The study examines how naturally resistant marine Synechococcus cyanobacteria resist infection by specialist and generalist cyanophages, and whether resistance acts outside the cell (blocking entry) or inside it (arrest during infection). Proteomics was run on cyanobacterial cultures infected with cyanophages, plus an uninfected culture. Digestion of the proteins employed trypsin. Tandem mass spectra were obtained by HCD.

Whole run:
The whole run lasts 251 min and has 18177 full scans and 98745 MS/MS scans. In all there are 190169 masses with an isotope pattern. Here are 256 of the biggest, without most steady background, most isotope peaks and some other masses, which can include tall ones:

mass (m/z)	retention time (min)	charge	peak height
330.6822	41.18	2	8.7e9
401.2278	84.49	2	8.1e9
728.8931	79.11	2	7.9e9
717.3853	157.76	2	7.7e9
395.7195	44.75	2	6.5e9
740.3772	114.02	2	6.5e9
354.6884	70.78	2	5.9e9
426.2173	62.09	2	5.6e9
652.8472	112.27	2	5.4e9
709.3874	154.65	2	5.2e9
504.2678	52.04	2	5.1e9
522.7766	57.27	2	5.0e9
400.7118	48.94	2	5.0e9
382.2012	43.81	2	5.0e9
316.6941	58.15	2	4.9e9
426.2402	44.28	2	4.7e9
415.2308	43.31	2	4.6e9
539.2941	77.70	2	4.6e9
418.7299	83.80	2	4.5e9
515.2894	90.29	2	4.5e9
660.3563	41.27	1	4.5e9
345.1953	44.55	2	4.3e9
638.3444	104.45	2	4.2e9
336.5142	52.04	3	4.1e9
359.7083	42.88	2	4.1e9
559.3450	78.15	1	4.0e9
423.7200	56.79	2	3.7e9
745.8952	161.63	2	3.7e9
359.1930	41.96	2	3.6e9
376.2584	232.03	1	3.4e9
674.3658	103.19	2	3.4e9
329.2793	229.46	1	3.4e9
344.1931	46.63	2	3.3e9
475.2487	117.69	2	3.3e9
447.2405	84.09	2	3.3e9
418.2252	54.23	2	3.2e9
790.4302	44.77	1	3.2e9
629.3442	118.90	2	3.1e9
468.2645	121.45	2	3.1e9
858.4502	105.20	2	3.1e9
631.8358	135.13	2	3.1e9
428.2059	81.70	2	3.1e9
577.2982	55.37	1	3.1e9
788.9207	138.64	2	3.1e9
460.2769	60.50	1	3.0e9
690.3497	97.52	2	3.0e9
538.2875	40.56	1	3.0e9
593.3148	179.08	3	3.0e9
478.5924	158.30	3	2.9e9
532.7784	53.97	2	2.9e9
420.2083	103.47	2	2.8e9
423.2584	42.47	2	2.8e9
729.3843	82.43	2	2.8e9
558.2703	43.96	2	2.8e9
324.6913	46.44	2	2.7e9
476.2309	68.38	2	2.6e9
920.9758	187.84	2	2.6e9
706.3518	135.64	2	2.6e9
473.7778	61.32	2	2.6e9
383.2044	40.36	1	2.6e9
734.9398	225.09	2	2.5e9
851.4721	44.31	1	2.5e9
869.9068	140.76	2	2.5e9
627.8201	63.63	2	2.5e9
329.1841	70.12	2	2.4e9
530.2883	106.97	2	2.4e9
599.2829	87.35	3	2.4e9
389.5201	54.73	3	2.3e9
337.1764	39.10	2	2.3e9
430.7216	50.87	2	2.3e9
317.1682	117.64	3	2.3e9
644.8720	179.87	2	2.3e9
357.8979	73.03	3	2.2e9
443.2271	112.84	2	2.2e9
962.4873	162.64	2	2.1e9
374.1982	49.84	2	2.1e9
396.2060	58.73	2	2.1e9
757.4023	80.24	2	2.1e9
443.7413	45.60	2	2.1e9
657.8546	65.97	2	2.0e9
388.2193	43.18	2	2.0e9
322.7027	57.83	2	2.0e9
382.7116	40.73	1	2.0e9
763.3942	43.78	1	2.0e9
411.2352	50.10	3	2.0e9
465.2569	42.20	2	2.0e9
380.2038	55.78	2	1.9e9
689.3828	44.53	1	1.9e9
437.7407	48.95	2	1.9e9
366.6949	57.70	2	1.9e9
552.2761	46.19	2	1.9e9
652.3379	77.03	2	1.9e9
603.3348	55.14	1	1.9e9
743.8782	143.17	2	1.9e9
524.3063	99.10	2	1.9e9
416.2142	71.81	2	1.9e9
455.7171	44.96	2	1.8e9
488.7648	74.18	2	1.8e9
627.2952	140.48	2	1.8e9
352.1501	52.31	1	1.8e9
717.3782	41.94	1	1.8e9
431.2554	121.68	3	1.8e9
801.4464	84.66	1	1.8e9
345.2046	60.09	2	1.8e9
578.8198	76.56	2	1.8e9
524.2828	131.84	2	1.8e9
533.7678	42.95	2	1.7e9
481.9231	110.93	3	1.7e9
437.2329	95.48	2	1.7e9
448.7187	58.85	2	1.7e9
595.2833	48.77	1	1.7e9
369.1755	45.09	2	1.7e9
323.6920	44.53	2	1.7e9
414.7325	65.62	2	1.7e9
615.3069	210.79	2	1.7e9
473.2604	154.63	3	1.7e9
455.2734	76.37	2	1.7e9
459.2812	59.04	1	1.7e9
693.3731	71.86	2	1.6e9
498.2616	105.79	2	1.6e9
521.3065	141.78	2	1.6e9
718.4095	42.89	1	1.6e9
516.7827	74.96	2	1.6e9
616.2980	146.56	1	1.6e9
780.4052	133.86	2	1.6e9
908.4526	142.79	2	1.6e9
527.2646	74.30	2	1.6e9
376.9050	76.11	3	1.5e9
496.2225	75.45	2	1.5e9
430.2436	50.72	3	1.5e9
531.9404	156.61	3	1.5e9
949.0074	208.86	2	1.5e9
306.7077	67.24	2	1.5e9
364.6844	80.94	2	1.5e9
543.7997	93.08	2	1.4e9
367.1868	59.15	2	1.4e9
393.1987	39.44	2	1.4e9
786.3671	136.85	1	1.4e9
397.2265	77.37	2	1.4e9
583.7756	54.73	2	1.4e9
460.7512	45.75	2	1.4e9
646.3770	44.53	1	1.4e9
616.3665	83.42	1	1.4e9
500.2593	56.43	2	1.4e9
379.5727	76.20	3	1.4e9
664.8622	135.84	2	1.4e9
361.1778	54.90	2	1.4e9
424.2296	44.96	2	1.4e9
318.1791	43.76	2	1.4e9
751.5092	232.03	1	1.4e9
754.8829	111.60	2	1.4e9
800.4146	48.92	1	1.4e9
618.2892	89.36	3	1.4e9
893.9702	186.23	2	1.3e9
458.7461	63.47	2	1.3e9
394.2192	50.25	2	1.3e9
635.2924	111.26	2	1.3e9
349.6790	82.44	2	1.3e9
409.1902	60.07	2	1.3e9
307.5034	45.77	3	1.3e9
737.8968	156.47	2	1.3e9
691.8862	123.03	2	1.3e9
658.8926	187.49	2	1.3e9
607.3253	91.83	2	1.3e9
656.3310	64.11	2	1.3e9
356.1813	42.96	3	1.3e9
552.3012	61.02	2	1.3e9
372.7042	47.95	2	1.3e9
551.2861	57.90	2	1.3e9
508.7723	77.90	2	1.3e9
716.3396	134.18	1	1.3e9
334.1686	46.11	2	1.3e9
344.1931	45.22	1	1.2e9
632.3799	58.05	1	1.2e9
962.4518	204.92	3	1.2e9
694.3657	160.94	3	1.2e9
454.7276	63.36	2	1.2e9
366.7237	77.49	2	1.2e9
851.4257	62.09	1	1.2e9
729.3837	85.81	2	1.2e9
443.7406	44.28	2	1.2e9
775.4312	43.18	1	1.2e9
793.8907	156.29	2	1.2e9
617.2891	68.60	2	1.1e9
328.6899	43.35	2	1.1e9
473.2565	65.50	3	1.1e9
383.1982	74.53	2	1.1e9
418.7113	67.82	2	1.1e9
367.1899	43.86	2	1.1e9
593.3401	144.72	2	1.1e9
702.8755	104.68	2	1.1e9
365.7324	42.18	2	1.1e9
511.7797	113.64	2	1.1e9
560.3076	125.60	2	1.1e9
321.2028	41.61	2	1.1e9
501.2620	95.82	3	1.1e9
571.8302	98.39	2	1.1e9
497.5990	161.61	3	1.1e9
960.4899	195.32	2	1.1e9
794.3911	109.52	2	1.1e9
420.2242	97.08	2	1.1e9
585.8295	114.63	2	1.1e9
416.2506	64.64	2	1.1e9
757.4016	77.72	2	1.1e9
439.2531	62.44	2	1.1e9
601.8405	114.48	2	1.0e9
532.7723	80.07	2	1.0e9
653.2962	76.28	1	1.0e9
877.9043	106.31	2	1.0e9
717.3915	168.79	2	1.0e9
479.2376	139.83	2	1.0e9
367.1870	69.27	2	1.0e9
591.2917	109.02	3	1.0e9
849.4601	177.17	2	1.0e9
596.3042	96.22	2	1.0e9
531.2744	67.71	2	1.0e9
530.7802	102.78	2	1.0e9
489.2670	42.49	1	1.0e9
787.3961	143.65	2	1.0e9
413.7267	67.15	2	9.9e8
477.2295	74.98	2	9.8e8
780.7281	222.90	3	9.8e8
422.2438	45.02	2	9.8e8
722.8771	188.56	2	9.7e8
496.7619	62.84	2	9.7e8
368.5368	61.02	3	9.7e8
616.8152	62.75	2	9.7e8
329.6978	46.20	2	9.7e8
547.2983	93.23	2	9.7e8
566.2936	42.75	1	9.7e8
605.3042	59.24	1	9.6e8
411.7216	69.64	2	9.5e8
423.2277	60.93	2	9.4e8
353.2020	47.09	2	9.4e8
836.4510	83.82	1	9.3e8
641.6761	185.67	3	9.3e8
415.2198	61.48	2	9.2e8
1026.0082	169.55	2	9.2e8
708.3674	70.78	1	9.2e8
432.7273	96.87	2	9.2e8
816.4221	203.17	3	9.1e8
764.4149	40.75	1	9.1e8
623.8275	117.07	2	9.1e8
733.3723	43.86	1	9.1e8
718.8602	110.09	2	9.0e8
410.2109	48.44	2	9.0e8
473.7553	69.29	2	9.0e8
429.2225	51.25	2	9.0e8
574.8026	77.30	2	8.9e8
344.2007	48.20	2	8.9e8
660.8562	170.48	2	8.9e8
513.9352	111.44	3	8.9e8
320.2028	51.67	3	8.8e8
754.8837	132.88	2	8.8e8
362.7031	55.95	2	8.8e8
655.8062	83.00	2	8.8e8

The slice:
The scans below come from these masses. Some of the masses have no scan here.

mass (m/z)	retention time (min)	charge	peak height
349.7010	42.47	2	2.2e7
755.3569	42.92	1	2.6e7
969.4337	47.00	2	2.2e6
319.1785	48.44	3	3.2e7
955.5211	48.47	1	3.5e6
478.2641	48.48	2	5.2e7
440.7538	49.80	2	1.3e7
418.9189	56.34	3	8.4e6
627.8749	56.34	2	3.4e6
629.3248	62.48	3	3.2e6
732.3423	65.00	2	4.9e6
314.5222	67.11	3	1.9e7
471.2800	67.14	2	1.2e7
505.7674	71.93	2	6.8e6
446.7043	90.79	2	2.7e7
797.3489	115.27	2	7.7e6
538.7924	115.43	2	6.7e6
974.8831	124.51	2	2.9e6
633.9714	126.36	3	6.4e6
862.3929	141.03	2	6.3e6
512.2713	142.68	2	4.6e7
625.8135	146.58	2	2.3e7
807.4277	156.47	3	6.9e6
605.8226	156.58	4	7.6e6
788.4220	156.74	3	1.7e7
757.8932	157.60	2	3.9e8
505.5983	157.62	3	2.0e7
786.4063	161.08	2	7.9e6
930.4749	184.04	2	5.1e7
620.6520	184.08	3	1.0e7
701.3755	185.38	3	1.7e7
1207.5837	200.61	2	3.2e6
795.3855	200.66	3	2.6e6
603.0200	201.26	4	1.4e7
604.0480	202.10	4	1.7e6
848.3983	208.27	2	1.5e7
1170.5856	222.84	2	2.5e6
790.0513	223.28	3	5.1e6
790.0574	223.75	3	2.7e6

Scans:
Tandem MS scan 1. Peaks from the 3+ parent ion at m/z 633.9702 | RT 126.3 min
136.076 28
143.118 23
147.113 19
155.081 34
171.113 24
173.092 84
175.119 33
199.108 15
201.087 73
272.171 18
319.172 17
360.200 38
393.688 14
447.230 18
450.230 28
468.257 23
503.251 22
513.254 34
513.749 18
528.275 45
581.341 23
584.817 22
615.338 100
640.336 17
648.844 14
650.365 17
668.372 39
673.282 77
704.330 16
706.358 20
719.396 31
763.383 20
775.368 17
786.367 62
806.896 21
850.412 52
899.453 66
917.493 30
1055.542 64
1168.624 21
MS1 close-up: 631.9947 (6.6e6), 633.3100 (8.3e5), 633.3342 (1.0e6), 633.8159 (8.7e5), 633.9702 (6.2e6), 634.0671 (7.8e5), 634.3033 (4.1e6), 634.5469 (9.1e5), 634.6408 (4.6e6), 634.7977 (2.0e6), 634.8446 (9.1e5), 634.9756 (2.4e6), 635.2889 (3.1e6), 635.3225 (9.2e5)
Assignments:
m/z 143.118: int(LG-CO)
m/z 171.113: int(LG)
m/z 173.092: a(2)+
m/z 175.119: y(1)+
m/z 201.087: b(2)+
m/z 319.172: y(3)+
m/z 393.688: y(7)++
m/z 450.230: y(8)++
m/z 513.254: y(5)+
m/z 528.275: y(10)++
m/z 584.817: y(11)++
m/z 640.336: y(12)-NH3++
m/z 648.844: y(12)++
m/z 673.282: y(6)+
m/z 706.358: y(13)++
m/z 763.383: y(14)++
m/z 786.367: y(7)+
m/z 806.896: y(15)++
m/z 850.412: y(16)++
m/z 899.453: y(8)+
m/z 1055.542: y(10)+
m/z 1168.624: y(11)+
Hits:
1. AESSNDQLGVLIC[+57.0215]GHGSR | 99%

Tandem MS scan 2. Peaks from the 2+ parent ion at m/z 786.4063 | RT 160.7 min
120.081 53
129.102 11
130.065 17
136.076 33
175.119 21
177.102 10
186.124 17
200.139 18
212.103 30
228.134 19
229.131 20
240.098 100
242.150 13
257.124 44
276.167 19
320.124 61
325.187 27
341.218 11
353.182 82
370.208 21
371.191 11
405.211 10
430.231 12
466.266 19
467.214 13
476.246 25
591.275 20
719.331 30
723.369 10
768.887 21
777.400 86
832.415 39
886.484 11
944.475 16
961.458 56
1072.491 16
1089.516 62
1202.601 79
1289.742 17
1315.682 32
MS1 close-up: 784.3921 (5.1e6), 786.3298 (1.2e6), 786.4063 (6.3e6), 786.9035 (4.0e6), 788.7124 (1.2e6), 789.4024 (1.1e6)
Assignments: nothing assigned
Hits: unknown

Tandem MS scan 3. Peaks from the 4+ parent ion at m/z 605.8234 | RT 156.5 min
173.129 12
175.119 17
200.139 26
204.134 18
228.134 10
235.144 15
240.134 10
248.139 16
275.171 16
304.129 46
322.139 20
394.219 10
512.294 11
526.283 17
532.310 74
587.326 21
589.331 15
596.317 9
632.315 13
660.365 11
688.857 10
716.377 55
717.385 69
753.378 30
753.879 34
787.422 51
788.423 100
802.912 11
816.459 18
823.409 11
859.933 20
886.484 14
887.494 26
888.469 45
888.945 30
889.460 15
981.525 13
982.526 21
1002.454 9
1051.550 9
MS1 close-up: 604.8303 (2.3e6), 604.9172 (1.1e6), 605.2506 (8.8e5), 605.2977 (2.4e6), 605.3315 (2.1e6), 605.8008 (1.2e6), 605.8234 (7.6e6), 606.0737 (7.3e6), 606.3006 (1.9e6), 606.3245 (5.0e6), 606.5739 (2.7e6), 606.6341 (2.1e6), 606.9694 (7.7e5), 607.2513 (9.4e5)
Assignments:
m/z 204.134: y(2)+
m/z 228.134: int(GGL)
m/z 248.139: a(2)+
m/z 275.171: y(3)+
m/z 532.310: y(6)+
m/z 632.315: b(11)++
m/z 688.857: b(12)++
m/z 753.378: b(13)++
m/z 753.879: b(13)++ isotope
m/z 802.912: b(14)++
m/z 816.459: y(10)+
m/z 859.933: b(16)++
Hits:
1. [+57.0215]-AFSQHLLNTHGIEVGGGLGSLAGK | 10%
2. AFSQHLLNTH[+57.0215]GIEVGGGLGSLAGK | 10%
3. AFSQH[+57.0215]LLNTHGIEVGGGLGSLAGK | 10%

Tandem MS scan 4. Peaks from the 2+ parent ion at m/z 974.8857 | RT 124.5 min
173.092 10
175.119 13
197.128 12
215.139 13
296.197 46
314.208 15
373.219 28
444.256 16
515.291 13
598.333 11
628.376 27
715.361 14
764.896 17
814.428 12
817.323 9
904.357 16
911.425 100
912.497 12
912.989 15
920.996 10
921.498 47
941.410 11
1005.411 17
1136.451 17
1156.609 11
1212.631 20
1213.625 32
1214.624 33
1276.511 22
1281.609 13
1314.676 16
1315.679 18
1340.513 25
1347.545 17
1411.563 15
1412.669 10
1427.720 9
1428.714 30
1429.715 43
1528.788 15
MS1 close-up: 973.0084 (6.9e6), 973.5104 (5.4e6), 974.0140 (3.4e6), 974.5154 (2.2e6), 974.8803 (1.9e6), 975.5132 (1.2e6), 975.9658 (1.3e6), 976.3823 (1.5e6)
Assignments:
m/z 173.092: b(2)+
m/z 175.119: y(1)+
m/z 817.323: y(6)+
m/z 904.357: y(7)+
m/z 1005.411: y(8)+
m/z 1136.451: y(9)+
m/z 1276.511: y(11)-CH4SO+
m/z 1340.513: y(11)+
m/z 1347.545: y(12)-CH4SO+
m/z 1411.563: y(12)+
Hits:
1. TADSYAGM[+15.9949]MTSSFNM[+31.9898]MR | 20%
2. TADSYAGM[+15.9949]MTSSFNMM[+31.9898]R | 15%

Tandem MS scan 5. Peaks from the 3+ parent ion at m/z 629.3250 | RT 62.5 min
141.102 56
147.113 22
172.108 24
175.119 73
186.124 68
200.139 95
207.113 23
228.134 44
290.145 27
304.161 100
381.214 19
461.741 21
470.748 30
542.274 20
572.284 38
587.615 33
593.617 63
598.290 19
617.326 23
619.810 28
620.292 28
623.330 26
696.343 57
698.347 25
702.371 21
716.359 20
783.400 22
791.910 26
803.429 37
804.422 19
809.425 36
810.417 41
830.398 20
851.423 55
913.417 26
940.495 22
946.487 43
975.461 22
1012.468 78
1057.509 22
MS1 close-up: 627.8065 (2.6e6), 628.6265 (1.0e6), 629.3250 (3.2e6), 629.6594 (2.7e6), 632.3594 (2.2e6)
Assignments:
m/z 175.119: y(1)+
m/z 304.161: y(2)+
m/z 461.741: y(8)-H2O++
m/z 470.748: y(8)++
m/z 542.274: b(9)++
m/z 619.810: b(11)-NH3++
m/z 623.330: p-H2O+++
m/z 696.343: b(6)+
m/z 702.371: y(6)+
m/z 783.400: b(14)-NH3++
m/z 791.910: b(14)++
m/z 803.429: y(7)+
m/z 809.425: b(7)+
m/z 940.495: y(8)+
m/z 946.487: b(8)+
Hits:
1. QRPQADIHHTAVIDER | 90%

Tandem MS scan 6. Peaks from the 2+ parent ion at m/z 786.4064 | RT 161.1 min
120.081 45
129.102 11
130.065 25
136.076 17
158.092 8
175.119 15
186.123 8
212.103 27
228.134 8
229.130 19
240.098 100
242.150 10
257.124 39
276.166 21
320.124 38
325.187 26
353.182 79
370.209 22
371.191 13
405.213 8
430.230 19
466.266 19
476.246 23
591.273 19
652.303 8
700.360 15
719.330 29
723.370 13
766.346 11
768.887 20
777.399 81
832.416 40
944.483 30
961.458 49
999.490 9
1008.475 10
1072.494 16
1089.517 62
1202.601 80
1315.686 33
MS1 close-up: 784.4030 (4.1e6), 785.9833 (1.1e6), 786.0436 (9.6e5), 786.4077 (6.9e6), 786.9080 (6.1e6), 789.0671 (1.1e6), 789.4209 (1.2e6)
Assignments: nothing assigned
Hits: none found

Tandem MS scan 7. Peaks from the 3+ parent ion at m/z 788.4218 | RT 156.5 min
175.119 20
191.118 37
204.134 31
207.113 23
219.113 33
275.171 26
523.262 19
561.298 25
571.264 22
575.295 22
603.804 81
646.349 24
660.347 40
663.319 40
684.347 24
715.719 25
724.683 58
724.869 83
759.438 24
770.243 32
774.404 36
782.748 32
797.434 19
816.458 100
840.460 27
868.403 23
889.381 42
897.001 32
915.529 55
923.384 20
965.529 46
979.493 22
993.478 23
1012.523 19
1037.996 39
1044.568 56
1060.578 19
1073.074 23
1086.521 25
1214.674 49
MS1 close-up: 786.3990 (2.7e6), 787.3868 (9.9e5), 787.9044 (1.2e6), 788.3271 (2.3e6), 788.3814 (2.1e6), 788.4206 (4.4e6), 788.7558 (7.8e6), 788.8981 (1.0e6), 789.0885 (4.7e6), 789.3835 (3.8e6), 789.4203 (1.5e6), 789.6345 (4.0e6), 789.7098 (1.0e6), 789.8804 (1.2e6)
Assignments:
m/z 191.118: a(2)+
m/z 204.134: y(2)+
m/z 219.113: b(2)+
m/z 275.171: y(3)+
m/z 571.264: b(5)+
m/z 575.295: b(10)++
m/z 603.804: b(11)++
m/z 660.347: b(12)++
m/z 684.347: b(6)+
m/z 715.719: y(22)+++
m/z 724.869: b(13)++
m/z 759.438: y(9)+
m/z 774.404: b(14)++
m/z 782.748: p-NH3+++
m/z 797.434: b(7)+
m/z 816.458: y(10)+
m/z 840.460: y(18)++
m/z 897.001: y(19)++
m/z 915.529: y(11)+
m/z 965.529: y(20)++
m/z 979.493: b(20)-H2O++
m/z 1012.523: b(9)+
m/z 1044.568: y(12)+
m/z 1073.074: y(22)++
m/z 1214.674: y(14)+
Hits:
1. AFSQHLLNTHGIEVGGGLGSLAGK | 99%

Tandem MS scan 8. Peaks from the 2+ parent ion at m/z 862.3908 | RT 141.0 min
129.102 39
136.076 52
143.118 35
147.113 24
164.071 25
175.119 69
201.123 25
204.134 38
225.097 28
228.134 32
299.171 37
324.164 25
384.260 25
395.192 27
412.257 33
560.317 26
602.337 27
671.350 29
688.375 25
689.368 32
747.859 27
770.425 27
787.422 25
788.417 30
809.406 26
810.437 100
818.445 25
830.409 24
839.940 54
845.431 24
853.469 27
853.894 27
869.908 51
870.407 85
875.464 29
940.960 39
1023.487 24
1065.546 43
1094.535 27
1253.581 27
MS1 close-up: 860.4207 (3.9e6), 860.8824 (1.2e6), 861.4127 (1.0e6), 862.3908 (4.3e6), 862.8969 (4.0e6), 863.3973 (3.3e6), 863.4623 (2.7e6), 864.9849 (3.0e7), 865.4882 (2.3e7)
Assignments: nothing assigned
Hits: none found

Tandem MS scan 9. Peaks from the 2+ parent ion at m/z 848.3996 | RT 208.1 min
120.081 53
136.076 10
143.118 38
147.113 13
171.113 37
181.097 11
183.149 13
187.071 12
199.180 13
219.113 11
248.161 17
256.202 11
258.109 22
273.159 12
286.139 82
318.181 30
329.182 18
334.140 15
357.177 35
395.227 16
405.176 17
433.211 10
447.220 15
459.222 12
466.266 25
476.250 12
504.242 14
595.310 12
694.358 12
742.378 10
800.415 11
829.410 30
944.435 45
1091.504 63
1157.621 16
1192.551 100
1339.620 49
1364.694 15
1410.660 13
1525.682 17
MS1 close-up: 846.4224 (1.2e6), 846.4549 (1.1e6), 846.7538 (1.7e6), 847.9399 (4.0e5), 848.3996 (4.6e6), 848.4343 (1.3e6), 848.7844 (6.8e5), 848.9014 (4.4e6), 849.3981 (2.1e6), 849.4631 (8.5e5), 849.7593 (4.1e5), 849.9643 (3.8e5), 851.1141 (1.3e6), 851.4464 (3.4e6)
Assignments:
m/z 120.081: Imm-F
m/z 143.118: a(2)+
m/z 147.113: y(1)+
m/z 171.113: b(2)+
m/z 187.071: int(AD)
m/z 219.113: int(AF)
m/z 248.161: y(2)+
m/z 258.109: int(ADA)
m/z 286.139: b(3)+
m/z 329.182: a(4)+
m/z 334.140: int(DAF)
m/z 357.177: b(4)+
m/z 395.227: y(3)+
m/z 405.176: int(ADAF)
m/z 466.266: y(4)+
m/z 476.250: a(5)+
m/z 504.242: b(5)+
m/z 595.310: y(5)+
m/z 742.378: y(6)+
m/z 829.410: y(7)+
m/z 944.435: y(8)+
m/z 1091.504: y(9)+
m/z 1192.551: y(10)+
m/z 1339.620: y(11)+
m/z 1410.660: y(12)+
m/z 1525.682: y(13)+
Hits:
1. VADAFTFDSFEAFTK | 99%

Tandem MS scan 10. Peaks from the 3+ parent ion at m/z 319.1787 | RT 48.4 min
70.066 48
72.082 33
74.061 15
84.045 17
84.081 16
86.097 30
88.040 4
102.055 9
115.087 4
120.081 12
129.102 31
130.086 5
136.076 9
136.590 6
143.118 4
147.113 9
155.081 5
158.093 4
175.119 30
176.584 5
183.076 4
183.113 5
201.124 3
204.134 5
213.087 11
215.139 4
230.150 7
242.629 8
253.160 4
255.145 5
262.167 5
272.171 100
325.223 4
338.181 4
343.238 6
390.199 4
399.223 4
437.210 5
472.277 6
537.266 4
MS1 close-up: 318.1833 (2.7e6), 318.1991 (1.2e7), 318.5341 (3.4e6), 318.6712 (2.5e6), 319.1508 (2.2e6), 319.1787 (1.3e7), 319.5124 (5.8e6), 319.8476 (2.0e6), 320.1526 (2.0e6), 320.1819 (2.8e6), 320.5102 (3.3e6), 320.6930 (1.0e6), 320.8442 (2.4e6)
Assignments:
m/z 70.066: Imm-P
m/z 74.061: a(1)+
m/z 84.045: Imm-E-H2O
m/z 84.081: Imm-K-NH3
m/z 86.097: Imm-L/I
m/z 88.040: Imm-D
m/z 102.055: Imm-E
m/z 136.590: y(2)++
m/z 158.093: y(1)-NH3+
m/z 175.119: y(1)+
m/z 213.087: int(PD)
m/z 230.150: b(2)+
m/z 242.629: y(4)++
m/z 255.145: y(2)-NH3+
m/z 272.171: y(2)+
m/z 325.223: b(3)-H2O+
m/z 343.238: b(3)+
m/z 472.277: b(4)+
Hits:
1. TKLEPDPR | 99%

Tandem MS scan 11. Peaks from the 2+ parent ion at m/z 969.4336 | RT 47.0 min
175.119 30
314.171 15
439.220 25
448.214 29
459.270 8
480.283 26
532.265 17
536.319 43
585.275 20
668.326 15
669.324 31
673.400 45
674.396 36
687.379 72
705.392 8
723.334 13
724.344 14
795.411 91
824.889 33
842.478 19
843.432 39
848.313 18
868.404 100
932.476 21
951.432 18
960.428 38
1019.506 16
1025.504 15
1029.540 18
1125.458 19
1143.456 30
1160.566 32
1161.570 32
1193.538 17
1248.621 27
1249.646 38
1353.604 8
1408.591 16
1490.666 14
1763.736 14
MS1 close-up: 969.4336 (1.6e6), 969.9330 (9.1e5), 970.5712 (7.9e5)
Assignments:
m/z 175.119: y(1)+
m/z 448.214: y(4)+
m/z 585.275: y(5)+
m/z 668.326: y(12)++
m/z 724.344: y(13)-NH3++
m/z 795.411: y(7)+
m/z 824.889: y(15)++
m/z 868.404: y(16)++
m/z 932.476: y(8)+
m/z 960.428: p-H2O++
m/z 1019.506: y(9)+
m/z 1125.458: b(11)-H2O+
m/z 1143.456: b(11)+
m/z 1248.621: y(11)+
m/z 1353.604: b(13)+
m/z 1490.666: b(14)+
m/z 1763.736: b(17)+
Hits:
1. SDSPSESTQSHPLHGTDR | 99%

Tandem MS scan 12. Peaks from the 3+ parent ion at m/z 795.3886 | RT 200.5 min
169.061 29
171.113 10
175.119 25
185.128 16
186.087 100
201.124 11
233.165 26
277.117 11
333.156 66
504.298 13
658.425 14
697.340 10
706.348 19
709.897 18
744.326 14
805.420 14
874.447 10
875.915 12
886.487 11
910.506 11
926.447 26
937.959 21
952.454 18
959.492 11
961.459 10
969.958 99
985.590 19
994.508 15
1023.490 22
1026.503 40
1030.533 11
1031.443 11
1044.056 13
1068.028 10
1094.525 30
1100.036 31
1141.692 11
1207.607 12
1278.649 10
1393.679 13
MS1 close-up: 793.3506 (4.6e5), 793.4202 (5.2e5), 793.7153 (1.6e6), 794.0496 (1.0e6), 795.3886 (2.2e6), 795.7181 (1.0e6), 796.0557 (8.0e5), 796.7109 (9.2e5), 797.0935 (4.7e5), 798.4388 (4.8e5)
Assignments:
m/z 169.061: b(2)-NH3+
m/z 175.119: y(1)+
m/z 185.128: int(AL)
m/z 186.087: b(2)+
m/z 201.124: int(IS)
m/z 333.156: b(3)+
m/z 697.340: y(13)++
m/z 706.348: y(6)+
m/z 805.420: y(7)+
m/z 875.915: y(16)++
m/z 926.447: y(17)++
m/z 937.959: y(18)-CH4SO++
m/z 952.454: y(8)+
m/z 959.492: y(9)-CH4SO+
m/z 969.958: y(18)++
m/z 994.508: y(19)-CH4SO++
m/z 1023.490: y(9)+
m/z 1026.503: y(19)++
m/z 1030.533: y(10)-CH4SO+
m/z 1094.525: y(10)+
m/z 1100.036: y(20)++
m/z 1207.607: y(11)+
m/z 1278.649: y(12)+
m/z 1393.679: y(13)+
Hits:
1. GQFISTS[+27.9949]EIDALAAM[+15.9949]VSDSNKR | 80%

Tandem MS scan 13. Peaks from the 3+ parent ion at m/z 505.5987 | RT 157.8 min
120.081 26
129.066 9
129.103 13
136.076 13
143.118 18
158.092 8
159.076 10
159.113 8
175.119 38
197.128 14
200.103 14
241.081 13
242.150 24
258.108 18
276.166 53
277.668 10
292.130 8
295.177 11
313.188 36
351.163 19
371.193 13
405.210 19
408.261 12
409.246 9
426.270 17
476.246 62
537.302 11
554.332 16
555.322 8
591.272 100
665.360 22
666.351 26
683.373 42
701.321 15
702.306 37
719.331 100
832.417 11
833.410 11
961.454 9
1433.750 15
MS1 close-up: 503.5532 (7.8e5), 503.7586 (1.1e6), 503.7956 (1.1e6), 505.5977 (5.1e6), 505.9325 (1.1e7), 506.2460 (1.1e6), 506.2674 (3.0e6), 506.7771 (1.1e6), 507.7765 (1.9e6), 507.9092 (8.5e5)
Assignments:
m/z 158.092: y(1)-NH3+
m/z 175.119: y(1)+
m/z 200.103: b(2)+
m/z 242.150: int(LQ)
m/z 258.108: int(QE)
m/z 276.166: y(2)+
m/z 295.177: b(3)-H2O+
m/z 313.188: b(3)+
m/z 351.163: y(6)-H2O++
m/z 371.193: int(LQE)
m/z 405.210: y(3)+
m/z 408.261: b(4)-H2O+
m/z 409.246: b(4)-NH3+
m/z 426.270: b(4)+
m/z 476.246: y(4)+
m/z 537.302: b(5)-NH3+
m/z 554.332: b(5)+
m/z 591.272: y(5)+
m/z 665.360: b(6)-H2O+
m/z 666.351: b(6)-NH3+
m/z 683.373: b(6)+
m/z 701.321: y(6)-H2O+
m/z 702.306: y(6)-NH3+
m/z 719.331: y(6)+
m/z 832.417: y(7)+
m/z 961.454: y(8)+
Hits:
1. QAILQELQDAETR | 99%

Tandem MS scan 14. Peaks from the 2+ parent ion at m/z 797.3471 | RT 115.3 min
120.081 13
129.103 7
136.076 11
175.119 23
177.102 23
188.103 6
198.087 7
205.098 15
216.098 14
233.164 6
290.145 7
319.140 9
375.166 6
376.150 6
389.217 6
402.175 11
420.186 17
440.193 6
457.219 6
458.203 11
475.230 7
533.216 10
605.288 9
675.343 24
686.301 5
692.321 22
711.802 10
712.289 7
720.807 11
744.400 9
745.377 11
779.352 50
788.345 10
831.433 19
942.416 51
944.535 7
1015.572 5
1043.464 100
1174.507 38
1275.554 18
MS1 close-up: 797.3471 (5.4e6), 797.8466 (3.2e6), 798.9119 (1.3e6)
Assignments:
m/z 120.081: Imm-F
m/z 136.076: Imm-Y
m/z 175.119: y(1)+
m/z 177.102: a(2)+
m/z 188.103: int(NT-CO)
m/z 198.087: int(NT-H2O)
m/z 205.098: b(2)+
m/z 216.098: int(NT)
m/z 290.145: y(2)+
m/z 319.140: b(3)+
m/z 389.217: y(3)+
m/z 402.175: b(4)-H2O+
m/z 420.186: b(4)+
m/z 533.216: b(5)-H2O+
m/z 605.288: y(5)+
m/z 686.301: y(12)-H2O++
m/z 692.321: y(6)+
m/z 779.352: y(7)+
m/z 788.345: p-H2O++
m/z 942.416: y(8)+
m/z 1043.464: y(9)+
m/z 1174.507: y(10)+
m/z 1275.554: y(11)+
Hits:
1. GFNTMTYSSSEVDR | 99%

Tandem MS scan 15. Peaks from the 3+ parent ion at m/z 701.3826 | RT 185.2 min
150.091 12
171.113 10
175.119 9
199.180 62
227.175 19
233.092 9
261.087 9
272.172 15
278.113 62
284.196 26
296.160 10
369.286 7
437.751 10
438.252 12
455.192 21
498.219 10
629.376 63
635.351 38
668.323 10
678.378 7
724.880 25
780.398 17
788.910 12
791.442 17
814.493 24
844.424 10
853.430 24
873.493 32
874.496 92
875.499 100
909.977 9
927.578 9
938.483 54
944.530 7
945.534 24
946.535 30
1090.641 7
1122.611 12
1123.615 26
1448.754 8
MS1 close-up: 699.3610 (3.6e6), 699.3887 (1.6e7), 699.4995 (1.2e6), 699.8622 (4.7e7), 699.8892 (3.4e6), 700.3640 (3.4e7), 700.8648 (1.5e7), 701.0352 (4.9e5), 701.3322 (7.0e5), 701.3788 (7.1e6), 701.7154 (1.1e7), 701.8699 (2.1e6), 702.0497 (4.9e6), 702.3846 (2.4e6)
Assignments:
m/z 171.113: int(IG)
m/z 175.119: y(1)+
m/z 199.180: a(2)+
m/z 227.175: b(2)+
m/z 272.172: y(2)+
m/z 284.196: b(3)+
m/z 629.376: y(5)+
m/z 724.880: y(13)++
m/z 780.398: y(14)-NH3++
m/z 788.910: y(14)++
m/z 814.493: y(7)+
m/z 844.424: y(15)-H2O++
m/z 853.430: y(15)++
m/z 909.977: y(16)++
m/z 927.578: y(8)+
m/z 938.483: y(17)++
m/z 1090.641: y(9)+
m/z 1448.754: y(13)+
Hits:
1. IIGLEQGADDYLGKPFLPR | 99%

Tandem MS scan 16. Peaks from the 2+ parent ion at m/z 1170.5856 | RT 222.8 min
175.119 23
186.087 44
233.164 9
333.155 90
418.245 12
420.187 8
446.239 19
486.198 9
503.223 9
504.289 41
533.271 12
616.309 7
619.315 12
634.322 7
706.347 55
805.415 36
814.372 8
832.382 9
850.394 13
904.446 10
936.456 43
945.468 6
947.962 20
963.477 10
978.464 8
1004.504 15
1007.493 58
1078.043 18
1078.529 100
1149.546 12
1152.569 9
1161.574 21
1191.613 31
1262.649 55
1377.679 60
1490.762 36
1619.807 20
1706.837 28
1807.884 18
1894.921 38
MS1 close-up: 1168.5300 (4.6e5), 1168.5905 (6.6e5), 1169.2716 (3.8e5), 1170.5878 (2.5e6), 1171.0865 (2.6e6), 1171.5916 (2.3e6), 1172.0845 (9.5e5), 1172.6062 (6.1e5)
Assignments:
m/z 175.119: y(1)+
m/z 186.087: b(2)+
m/z 333.155: b(3)+
m/z 418.245: a(4)+
m/z 446.239: b(4)+
m/z 504.289: y(4)+
m/z 533.271: b(5)+
m/z 616.309: b(6)-H2O+
m/z 619.315: y(5)+
m/z 634.322: b(6)+
m/z 706.347: y(6)+
m/z 805.415: y(7)+
m/z 832.382: b(8)-H2O+
m/z 850.394: b(8)+
m/z 904.446: y(17)++
m/z 936.456: y(8)+
m/z 945.468: b(9)-H2O+
m/z 947.962: y(18)++
m/z 963.477: b(9)+
m/z 1004.504: y(19)++
m/z 1007.493: y(9)+
m/z 1078.043: y(20)++
m/z 1078.529: y(10)+
m/z 1149.546: b(11)+
m/z 1161.574: p-H2O++
m/z 1191.613: y(11)+
m/z 1377.679: y(13)+
m/z 1490.762: y(14)+
m/z 1619.807: y(15)+
m/z 1706.837: y(16)+
m/z 1807.884: y(17)+
m/z 1894.921: y(18)+
Hits:
1. GQFISTSEIDALAAMVSDSNKR | 90%

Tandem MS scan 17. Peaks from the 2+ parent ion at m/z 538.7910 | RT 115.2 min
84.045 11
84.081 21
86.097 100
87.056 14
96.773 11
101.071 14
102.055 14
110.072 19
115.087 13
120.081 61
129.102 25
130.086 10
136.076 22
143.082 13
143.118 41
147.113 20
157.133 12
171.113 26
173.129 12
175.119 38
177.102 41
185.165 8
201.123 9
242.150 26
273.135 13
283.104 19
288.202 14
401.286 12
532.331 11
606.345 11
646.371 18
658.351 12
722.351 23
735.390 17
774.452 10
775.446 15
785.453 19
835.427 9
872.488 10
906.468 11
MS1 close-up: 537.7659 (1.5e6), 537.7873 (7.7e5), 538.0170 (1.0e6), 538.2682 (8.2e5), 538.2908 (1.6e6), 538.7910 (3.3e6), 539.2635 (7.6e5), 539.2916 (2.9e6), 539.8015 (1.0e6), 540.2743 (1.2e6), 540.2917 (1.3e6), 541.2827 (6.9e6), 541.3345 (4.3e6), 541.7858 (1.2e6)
Assignments:
m/z 84.045: Imm-E-H2O
m/z 86.097: Imm-L/I
m/z 102.055: Imm-E
m/z 143.118: a(2)+
m/z 171.113: b(2)+
m/z 175.119: y(1)+
m/z 242.150: b(3)+
m/z 658.351: y(6)-CH4SO+
m/z 722.351: y(6)+
m/z 835.427: y(7)+
m/z 906.468: y(8)+
Hits:
1. GIALGM[+15.9949]IETR | 50%

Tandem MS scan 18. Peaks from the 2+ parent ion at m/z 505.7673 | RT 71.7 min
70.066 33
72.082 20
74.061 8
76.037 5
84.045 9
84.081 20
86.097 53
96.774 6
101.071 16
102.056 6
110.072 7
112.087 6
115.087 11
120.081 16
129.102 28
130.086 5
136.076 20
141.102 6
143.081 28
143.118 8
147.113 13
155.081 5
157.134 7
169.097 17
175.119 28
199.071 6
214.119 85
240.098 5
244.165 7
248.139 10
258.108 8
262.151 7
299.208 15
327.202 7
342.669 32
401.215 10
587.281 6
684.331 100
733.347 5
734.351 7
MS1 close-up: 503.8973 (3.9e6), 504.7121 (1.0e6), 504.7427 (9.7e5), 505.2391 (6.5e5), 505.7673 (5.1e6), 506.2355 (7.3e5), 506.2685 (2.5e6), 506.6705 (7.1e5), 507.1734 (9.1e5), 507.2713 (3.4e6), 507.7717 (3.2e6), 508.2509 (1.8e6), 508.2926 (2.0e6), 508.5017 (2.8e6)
Assignments:
m/z 70.066: Imm-P
m/z 84.045: Imm-E-H2O
m/z 86.097: Imm-L/I
m/z 102.056: Imm-E
m/z 112.087: Imm-R-NH3
m/z 115.087: a(2)+
m/z 143.081: b(2)+
m/z 155.081: int(PG)
m/z 175.119: y(1)+
m/z 214.119: b(3)+
m/z 299.208: a(4)+
m/z 327.202: b(4)+
m/z 342.669: y(6)++
m/z 401.215: y(3)+
m/z 587.281: y(5)+
m/z 684.331: y(6)+
Hits:
1. AAALPGEPER | 99%

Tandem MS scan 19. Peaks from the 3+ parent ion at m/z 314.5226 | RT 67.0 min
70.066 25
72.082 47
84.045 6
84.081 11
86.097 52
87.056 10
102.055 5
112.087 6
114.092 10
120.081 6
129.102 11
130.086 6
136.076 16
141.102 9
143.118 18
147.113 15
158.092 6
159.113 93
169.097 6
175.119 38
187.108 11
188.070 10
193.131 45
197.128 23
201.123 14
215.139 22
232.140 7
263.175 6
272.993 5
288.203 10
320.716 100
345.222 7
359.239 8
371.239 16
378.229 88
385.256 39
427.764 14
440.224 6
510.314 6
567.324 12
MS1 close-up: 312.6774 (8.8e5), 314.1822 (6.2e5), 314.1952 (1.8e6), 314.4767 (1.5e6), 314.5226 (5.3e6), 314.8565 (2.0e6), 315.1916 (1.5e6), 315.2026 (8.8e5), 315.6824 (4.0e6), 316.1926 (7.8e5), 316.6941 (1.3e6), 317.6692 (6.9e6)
Assignments:
m/z 70.066: Imm-P
m/z 72.082: Imm-V
m/z 86.097: Imm-L/I
m/z 112.087: Imm-R-NH3
m/z 158.092: y(1)-NH3+
m/z 159.113: a(2)+
m/z 169.097: b(2)-H2O+
m/z 175.119: y(1)+
m/z 187.108: b(2)+
m/z 197.128: int(PV)
m/z 320.716: y(5)++
m/z 371.239: y(3)+
m/z 378.229: y(6)++
m/z 427.764: y(7)++
m/z 510.314: y(4)-NH3+
Hits:
1. SVDLRPVR | 90%

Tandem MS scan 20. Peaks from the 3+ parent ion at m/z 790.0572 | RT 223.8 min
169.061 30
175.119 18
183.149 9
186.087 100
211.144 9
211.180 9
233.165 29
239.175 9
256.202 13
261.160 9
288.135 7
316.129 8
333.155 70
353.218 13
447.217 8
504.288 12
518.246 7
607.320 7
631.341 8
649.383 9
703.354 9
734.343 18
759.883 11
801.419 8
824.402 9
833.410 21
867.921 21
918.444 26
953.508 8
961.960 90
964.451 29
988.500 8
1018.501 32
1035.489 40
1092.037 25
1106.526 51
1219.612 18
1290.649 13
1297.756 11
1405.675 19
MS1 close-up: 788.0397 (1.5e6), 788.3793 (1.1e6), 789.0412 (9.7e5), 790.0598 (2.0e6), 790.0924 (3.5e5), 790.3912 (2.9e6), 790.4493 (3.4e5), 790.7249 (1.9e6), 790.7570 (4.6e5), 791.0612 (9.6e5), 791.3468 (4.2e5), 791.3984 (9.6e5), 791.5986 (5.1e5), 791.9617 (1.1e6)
Relative to scan 16, this peptide measures about 27.99 Da heavier. Recurring here: scan 16's b(2)+, b(3)+, y(1)+ and y(4)+. Shifted by that mass: scan 16's y(6)+ to 734.343, y(7)+ to 833.410, y(8)+ to 964.451, y(9)+ to 1035.489, y(10)+ to 1106.526.
Assignments:
m/z 169.061: b(2)-NH3+
m/z 175.119: y(1)+
m/z 186.087: b(2)+
m/z 233.165: int(FI-CO)
m/z 261.160: int(FI)
m/z 316.129: b(3)-NH3+
m/z 333.155: b(3)+
m/z 504.288: y(4)+
m/z 518.246: y(9)++
m/z 734.343: y(6)+
m/z 759.883: y(14)++
m/z 824.402: y(15)++
m/z 833.410: y(7)+
m/z 867.921: y(16)++
m/z 918.444: y(17)++
m/z 961.960: y(18)++
m/z 964.451: y(8)+
m/z 1018.501: y(19)++
m/z 1035.489: y(9)+
m/z 1092.037: y(20)++
m/z 1106.526: y(10)+
m/z 1219.612: y(11)+
m/z 1290.649: y(12)+
m/z 1405.675: y(13)+
Hits:
1. GQFISTSEIDALAAMVS[+27.9949]DSNKR | 85%

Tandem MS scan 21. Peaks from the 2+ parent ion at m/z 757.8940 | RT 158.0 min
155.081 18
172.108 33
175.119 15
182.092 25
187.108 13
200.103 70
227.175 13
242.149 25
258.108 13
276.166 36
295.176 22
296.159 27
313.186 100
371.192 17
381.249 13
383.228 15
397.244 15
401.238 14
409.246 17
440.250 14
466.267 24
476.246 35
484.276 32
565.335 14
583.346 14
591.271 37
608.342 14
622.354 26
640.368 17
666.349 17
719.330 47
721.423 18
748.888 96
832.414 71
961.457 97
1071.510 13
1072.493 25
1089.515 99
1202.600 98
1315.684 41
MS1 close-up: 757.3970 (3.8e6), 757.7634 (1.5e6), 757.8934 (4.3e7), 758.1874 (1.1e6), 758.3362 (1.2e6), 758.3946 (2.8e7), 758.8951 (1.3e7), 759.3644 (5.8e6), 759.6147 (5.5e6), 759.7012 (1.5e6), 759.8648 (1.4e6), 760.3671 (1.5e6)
The same neutral mass as scan 13, in a different charge state and at about the same time. Recurring here: scan 13's b(3)+, y(1)+, y(2)+, y(4)+, y(5)+, y(6)+, y(7)+ and y(8)+.
Assignments:
m/z 172.108: a(2)+
m/z 175.119: y(1)+
m/z 182.092: b(2)-H2O+
m/z 200.103: b(2)+
m/z 227.175: int(IL)
m/z 242.149: int(LQ)
m/z 258.108: int(QE)
m/z 276.166: y(2)+
m/z 295.176: b(3)-H2O+
m/z 296.159: b(3)-NH3+
m/z 313.186: b(3)+
m/z 371.192: int(LQE)
m/z 409.246: b(4)-NH3+
m/z 476.246: y(4)+
m/z 484.276: int(ILQE)
m/z 591.271: y(5)+
m/z 666.349: b(6)-NH3+
m/z 719.330: y(6)+
m/z 748.888: p-H2O++
m/z 832.414: y(7)+
m/z 961.457: y(8)+
m/z 1071.510: y(9)-H2O+
m/z 1072.493: y(9)-NH3+
m/z 1089.515: y(9)+
m/z 1202.600: y(10)+
m/z 1315.684: y(11)+
Hits:
1. QAILQELQDAETR | 99%

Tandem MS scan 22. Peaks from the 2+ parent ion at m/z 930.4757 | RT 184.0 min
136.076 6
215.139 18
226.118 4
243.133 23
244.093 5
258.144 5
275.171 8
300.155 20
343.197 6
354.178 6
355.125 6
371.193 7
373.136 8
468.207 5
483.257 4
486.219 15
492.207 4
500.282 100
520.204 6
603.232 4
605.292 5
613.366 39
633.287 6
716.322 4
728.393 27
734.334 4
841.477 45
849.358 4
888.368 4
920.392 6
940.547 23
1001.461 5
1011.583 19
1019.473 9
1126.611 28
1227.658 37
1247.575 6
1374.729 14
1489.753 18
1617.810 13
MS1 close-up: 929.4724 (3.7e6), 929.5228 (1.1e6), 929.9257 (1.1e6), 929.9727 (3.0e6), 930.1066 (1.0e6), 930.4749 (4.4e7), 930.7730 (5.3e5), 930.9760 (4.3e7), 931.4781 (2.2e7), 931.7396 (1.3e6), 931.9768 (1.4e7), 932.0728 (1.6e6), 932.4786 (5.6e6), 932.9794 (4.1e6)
Assignments:
m/z 215.139: a(2)+
m/z 226.118: int(PQ)
m/z 243.133: b(2)+
m/z 244.093: int(GAD)
m/z 258.144: y(2)-NH3+
m/z 275.171: y(2)+
m/z 300.155: b(3)+
m/z 343.197: a(4)+
m/z 354.178: int(PQQ)
m/z 371.193: b(4)+
m/z 373.136: int(EGAD)
m/z 468.207: b(5)-H2O+
m/z 483.257: y(4)-NH3+
m/z 486.219: b(5)+
m/z 500.282: y(4)+
m/z 605.292: a(6)+
m/z 613.366: y(5)+
m/z 633.287: b(6)+
m/z 716.322: b(7)-H2O+
m/z 728.393: y(6)+
m/z 734.334: b(7)+
m/z 841.477: y(7)+
m/z 849.358: b(8)+
m/z 920.392: b(9)+
m/z 940.547: y(8)+
m/z 1001.461: b(10)-H2O+
m/z 1011.583: y(9)+
m/z 1019.473: b(10)+
m/z 1126.611: y(10)+
m/z 1227.658: y(11)+
m/z 1247.575: b(12)+
m/z 1374.729: y(12)+
m/z 1489.753: y(13)+
m/z 1617.810: y(15)+
Hits:
1. IEGADFTDAVLDLPQQK | 99%

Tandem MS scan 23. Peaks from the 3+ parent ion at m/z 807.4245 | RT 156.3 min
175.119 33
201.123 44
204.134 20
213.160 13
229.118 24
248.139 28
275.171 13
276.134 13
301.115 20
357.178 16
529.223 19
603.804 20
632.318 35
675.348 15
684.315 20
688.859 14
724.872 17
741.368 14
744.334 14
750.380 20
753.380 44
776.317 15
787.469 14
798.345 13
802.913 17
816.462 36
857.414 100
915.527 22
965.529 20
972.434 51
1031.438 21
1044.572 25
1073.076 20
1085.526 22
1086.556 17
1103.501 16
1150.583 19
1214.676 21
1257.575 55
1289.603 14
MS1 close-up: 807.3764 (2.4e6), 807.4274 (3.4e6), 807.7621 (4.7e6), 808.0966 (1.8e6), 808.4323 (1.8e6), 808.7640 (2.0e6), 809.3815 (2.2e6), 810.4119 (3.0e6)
Assignments: nothing assigned
Hits: no reliable match

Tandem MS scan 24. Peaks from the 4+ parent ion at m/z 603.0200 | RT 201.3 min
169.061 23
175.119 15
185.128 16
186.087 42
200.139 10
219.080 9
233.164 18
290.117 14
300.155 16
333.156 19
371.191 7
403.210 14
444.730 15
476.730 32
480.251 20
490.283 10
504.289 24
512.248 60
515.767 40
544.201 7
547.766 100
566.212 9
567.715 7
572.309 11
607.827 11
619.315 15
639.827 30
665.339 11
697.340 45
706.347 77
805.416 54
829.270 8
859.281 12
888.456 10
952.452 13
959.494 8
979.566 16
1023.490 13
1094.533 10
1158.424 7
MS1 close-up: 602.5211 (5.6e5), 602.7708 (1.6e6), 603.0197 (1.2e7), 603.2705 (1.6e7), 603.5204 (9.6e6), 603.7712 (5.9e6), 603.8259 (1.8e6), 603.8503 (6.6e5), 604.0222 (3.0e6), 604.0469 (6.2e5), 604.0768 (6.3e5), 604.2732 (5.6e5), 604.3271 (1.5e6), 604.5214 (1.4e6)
Against scan 16, this peptide measures about 68.89 Da heavier. Recurring here: that scan's b(2)+, b(3)+, y(1)+, y(4)+, y(5)+, y(6)+ and y(7)+.
Assignments:
m/z 169.061: b(2)-NH3+
m/z 175.119: y(1)+
m/z 185.128: int(AL)
m/z 186.087: b(2)+
m/z 219.080: int(AM[+15.9949])
m/z 290.117: int(AAM[+15.9949])
m/z 300.155: int(IDA)
m/z 333.156: b(3)+
m/z 371.191: int(DALA)
m/z 403.210: y(7)++
m/z 444.730: y(8)-CH4SO++
m/z 476.730: y(8)++
m/z 480.251: y(9)-CH4SO++
m/z 504.289: y(4)+
m/z 512.248: y(9)++
m/z 515.767: y(10)-CH4SO++
m/z 547.766: y(10)++
m/z 607.827: y(12)-CH4SO++
m/z 619.315: y(5)+
m/z 639.827: y(12)++
m/z 665.339: y(13)-CH4SO++
m/z 697.340: y(13)++
m/z 706.347: y(6)+
m/z 805.416: y(7)+
m/z 888.456: y(8)-CH4SO+
m/z 952.452: y(8)+
m/z 959.494: y(9)-CH4SO+
m/z 1023.490: y(9)+
m/z 1094.533: y(10)+
Hits:
1. GQFISTSEIDALAAM[+15.9949]VSDSNKR, carrying an iron(III) ion in place of three protons (+52.911 Da) at an undetermined site | 90%

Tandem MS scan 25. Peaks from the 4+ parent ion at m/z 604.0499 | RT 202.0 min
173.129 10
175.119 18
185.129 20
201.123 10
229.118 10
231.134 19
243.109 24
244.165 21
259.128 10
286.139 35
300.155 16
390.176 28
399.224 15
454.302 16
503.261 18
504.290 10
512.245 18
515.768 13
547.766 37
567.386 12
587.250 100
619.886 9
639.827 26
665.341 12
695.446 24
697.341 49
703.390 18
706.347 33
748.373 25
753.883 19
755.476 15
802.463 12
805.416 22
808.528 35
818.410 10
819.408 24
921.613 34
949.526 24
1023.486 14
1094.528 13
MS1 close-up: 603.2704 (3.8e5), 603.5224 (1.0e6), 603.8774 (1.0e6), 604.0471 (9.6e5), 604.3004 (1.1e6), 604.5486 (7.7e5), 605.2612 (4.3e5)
Against scan 24, the neutral mass is about 4.12 Da heavier. Recurring here: that scan's y(6)+, y(7)+, y(9)+, y(9)++, y(10)+, y(10)++, y(12)++ and y(13)++.
Assignments:
m/z 175.119: y(1)+
m/z 243.109: b(2)+
m/z 300.155: int(IDA)
m/z 390.176: b(3)+
m/z 503.261: b(4)+
m/z 504.290: y(4)+
m/z 512.245: y(9)++
m/z 515.768: y(10)-CH4SO++
m/z 547.766: y(10)++
m/z 639.827: y(12)++
m/z 665.341: y(13)-CH4SO++
m/z 697.341: y(13)++
m/z 706.347: y(6)+
m/z 753.883: y(14)++
m/z 805.416: y(7)+
m/z 818.410: y(15)++
m/z 1023.486: y(9)+
m/z 1094.528: y(10)+
Hits:
1. [+57.0215]-GQFISTSEIDALAAM[+15.9949]VSDSNKR | 70%

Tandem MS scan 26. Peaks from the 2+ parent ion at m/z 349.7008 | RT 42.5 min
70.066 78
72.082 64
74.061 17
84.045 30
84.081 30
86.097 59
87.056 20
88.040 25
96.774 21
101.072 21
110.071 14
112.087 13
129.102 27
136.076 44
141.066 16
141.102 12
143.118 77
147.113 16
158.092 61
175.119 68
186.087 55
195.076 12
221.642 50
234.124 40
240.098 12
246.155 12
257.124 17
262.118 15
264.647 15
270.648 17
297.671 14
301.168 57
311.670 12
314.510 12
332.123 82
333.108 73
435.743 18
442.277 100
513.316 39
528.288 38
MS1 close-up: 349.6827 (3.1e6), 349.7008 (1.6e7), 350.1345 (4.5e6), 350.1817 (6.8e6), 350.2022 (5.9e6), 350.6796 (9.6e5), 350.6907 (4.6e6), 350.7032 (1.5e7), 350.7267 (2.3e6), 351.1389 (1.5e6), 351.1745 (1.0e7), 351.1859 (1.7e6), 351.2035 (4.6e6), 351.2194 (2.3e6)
Assignments:
m/z 70.066: Imm-P
m/z 72.082: Imm-V
m/z 87.056: a(1)+
m/z 112.087: Imm-R-NH3
m/z 158.092: a(2)+
m/z 175.119: y(1)+
m/z 186.087: b(2)+
m/z 221.642: y(4)++
m/z 240.098: b(3)-NH3+
m/z 246.155: y(2)+
m/z 257.124: b(3)+
m/z 442.277: y(4)+
m/z 513.316: y(5)+
Hits:
1. NAAPVAR | 80%

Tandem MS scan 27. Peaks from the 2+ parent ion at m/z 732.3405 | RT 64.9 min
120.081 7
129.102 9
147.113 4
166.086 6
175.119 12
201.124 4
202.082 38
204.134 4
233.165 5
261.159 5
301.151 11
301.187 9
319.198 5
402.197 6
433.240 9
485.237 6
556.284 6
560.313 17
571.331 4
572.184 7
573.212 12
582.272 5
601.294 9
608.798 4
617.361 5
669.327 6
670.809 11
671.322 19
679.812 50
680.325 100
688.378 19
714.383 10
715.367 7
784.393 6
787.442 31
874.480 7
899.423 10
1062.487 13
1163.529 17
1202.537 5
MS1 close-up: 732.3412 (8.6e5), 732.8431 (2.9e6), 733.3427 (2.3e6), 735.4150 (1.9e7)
Assignments:
m/z 129.102: y(1)-H2O+
m/z 147.113: y(1)+
m/z 201.124: int(VT)
m/z 202.082: b(2)+
m/z 204.134: y(2)+
m/z 301.151: b(3)+
m/z 402.197: b(4)+
m/z 556.284: y(5)+
m/z 582.272: y(10)++
m/z 784.393: y(7)+
m/z 899.423: y(8)+
m/z 1062.487: y(9)+
m/z 1163.529: y(10)+
Hits:
1. SNVTYDDIHNTGK | 99%

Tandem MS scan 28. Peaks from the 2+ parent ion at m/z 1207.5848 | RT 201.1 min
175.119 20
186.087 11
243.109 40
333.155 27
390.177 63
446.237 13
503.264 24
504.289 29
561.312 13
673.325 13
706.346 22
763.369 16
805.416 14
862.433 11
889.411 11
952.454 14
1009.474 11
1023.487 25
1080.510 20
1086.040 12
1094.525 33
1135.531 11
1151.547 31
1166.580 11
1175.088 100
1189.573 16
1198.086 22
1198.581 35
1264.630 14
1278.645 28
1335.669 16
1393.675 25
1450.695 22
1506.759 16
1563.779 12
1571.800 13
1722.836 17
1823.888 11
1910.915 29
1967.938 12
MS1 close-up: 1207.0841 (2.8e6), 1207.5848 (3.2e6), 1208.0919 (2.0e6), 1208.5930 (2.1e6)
Assignments: nothing assigned
Hits: none found

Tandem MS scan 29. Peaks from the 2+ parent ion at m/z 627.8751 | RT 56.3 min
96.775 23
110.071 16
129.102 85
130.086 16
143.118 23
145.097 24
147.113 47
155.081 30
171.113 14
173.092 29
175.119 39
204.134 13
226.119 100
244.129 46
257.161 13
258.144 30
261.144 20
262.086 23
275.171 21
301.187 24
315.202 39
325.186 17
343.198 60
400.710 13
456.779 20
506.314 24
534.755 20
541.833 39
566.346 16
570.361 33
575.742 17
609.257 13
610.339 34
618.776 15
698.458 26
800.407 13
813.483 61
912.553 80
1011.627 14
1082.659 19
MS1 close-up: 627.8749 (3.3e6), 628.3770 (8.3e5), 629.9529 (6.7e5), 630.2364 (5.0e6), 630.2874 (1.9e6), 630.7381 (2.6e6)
Assignments:
m/z 129.102: y(1)-H2O+
m/z 130.086: y(1)-NH3+
m/z 143.118: int(AV-CO)
m/z 145.097: a(2)+
m/z 147.113: y(1)+
m/z 155.081: b(2)-H2O+
m/z 171.113: int(AV)
m/z 173.092: b(2)+
m/z 226.119: b(3)-H2O+
m/z 244.129: b(3)+
m/z 257.161: y(2)-H2O+
m/z 258.144: y(2)-NH3+
m/z 275.171: y(2)+
m/z 315.202: a(4)+
m/z 325.186: b(4)-H2O+
m/z 343.198: b(4)+
m/z 456.779: y(8)++
m/z 506.314: y(9)++
m/z 541.833: y(10)++
m/z 570.361: y(5)+
m/z 698.458: y(6)+
m/z 813.483: y(7)+
m/z 912.553: y(8)+
m/z 1011.627: y(9)+
m/z 1082.659: y(10)+
Hits:
1. ATAVVDKPVVQK | 99%

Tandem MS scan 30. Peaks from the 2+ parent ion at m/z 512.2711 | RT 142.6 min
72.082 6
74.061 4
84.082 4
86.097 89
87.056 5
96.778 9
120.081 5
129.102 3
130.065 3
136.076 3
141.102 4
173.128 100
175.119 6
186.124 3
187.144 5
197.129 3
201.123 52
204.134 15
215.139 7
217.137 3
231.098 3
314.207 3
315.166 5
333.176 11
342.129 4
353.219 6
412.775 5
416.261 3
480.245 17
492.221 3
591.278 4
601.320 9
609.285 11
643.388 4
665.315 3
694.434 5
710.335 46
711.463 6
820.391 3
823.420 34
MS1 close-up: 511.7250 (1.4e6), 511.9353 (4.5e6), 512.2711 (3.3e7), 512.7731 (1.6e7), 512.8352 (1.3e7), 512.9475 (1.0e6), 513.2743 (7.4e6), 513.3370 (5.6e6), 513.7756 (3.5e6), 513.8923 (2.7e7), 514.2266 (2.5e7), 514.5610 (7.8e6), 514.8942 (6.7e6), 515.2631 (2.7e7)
Assignments:
m/z 74.061: Imm-T
m/z 86.097: Imm-L/I
m/z 120.081: Imm-F
m/z 173.128: a(2)+
m/z 186.124: y(1)-H2O+
m/z 187.144: int(IT-CO)
m/z 197.129: int(IT-H2O)
m/z 201.123: b(2)+
m/z 204.134: y(1)+
m/z 215.139: int(IT)
m/z 231.098: int(TE)
m/z 314.207: b(3)+
m/z 315.166: y(2)-H2O+
m/z 333.176: y(2)+
m/z 480.245: y(3)+
m/z 591.278: y(4)-H2O+
m/z 609.285: y(4)+
m/z 710.335: y(5)+
m/z 823.420: y(6)+
Hits:
1. SLITEFEK[+57.0215] | 70%

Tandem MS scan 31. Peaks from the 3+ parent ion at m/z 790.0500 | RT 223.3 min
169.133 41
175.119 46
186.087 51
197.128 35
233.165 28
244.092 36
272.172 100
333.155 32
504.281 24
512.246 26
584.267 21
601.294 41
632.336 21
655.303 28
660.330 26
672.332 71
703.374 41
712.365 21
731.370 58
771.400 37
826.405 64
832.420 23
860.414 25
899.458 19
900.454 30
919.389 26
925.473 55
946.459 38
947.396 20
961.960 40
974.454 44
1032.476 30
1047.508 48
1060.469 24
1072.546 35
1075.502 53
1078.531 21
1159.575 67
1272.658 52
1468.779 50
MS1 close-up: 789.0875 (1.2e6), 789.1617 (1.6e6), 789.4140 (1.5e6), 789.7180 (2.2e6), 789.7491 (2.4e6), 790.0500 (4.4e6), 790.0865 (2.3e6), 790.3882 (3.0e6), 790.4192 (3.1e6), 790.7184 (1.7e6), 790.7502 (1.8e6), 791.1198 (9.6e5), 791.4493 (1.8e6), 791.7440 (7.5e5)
Assignments:
m/z 175.119: y(1)+
m/z 186.087: b(2)+
m/z 333.155: b(3)+
m/z 961.960: y(18)++
m/z 974.454: b(9)-NH3+
m/z 1078.531: y(10)+
Hits:
1. GQFISTS[+27.9949]EIDALAAMVSDSNKR | 15%
2. GQFIS[+27.9949]TSEIDALAAMVSDSNKR | 15%
3. GQFIST[+27.9949]SEIDALAAMVSDSNKR | 10%

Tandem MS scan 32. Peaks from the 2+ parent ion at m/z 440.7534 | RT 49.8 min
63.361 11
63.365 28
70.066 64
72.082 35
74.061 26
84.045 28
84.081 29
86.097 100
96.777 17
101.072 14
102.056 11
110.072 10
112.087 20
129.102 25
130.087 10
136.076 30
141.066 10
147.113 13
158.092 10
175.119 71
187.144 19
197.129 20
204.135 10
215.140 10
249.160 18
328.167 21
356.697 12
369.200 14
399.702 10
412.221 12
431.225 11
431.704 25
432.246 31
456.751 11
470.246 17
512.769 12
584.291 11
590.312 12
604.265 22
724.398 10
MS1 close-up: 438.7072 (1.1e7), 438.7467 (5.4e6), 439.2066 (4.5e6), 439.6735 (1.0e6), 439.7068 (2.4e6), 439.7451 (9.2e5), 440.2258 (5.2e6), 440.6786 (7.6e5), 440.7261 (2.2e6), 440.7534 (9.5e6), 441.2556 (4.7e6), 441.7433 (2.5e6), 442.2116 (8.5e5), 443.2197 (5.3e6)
Assignments:
m/z 74.061: Imm-T
m/z 86.097: Imm-L/I
m/z 112.087: Imm-R-NH3
m/z 136.076: Imm-Y
m/z 158.092: y(1)-NH3+
m/z 175.119: y(1)+
m/z 432.246: p-NH3++
m/z 724.398: y(6)+
Hits:
1. RATYLTR | 85%

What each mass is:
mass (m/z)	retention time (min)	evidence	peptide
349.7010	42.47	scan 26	NAAPVAR (uncertain)
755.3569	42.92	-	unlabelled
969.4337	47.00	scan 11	SDSPSESTQSHPLHGTDR
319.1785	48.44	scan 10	TKLEPDPR
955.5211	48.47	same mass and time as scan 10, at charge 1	TKLEPDPR
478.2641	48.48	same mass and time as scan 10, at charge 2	TKLEPDPR
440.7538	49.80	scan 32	RATYLTR
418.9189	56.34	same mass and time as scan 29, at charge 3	ATAVVDKPVVQK
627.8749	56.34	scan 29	ATAVVDKPVVQK
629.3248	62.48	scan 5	QRPQADIHHTAVIDER
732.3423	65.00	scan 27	SNVTYDDIHNTGK
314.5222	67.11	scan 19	SVDLRPVR
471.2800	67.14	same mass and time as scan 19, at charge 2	SVDLRPVR
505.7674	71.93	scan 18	AAALPGEPER
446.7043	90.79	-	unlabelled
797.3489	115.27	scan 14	GFNTMTYSSSEVDR
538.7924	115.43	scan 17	GIALGM[+15.9949]IETR (uncertain)
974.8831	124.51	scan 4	TADSYAGM[+15.9949]MTSSFNM[+31.9898]MR (only a guess)
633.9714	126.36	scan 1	AESSNDQLGVLIC[+57.0215]GHGSR
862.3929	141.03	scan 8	unlabelled
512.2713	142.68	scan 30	SLITEFEK[+57.0215] (uncertain)
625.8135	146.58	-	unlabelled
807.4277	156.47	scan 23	unlabelled
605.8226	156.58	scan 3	[+57.0215]-AFSQHLLNTHGIEVGGGLGSLAGK (only a guess)
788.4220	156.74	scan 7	AFSQHLLNTHGIEVGGGLGSLAGK
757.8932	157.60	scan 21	QAILQELQDAETR
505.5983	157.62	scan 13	QAILQELQDAETR
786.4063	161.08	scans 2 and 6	unlabelled
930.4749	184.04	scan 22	IEGADFTDAVLDLPQQK
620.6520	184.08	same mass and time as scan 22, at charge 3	IEGADFTDAVLDLPQQK
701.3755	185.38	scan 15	IIGLEQGADDYLGKPFLPR
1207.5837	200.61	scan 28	unlabelled
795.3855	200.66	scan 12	GQFISTS[+27.9949]EIDALAAM[+15.9949]VSDSNKR (uncertain)
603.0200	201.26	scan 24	GQFISTSEIDALAAM[+15.9949]VSDSNKR and an iron(III) ion in place of three protons (+52.911 Da), position not fixed by the fragments
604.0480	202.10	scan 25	[+57.0215]-GQFISTSEIDALAAM[+15.9949]VSDSNKR (uncertain)
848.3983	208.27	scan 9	VADAFTFDSFEAFTK
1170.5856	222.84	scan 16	GQFISTSEIDALAAMVSDSNKR
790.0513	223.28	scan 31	GQFISTS[+27.9949]EIDALAAMVSDSNKR (only a guess)
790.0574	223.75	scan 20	GQFISTSEIDALAAMVS[+27.9949]DSNKR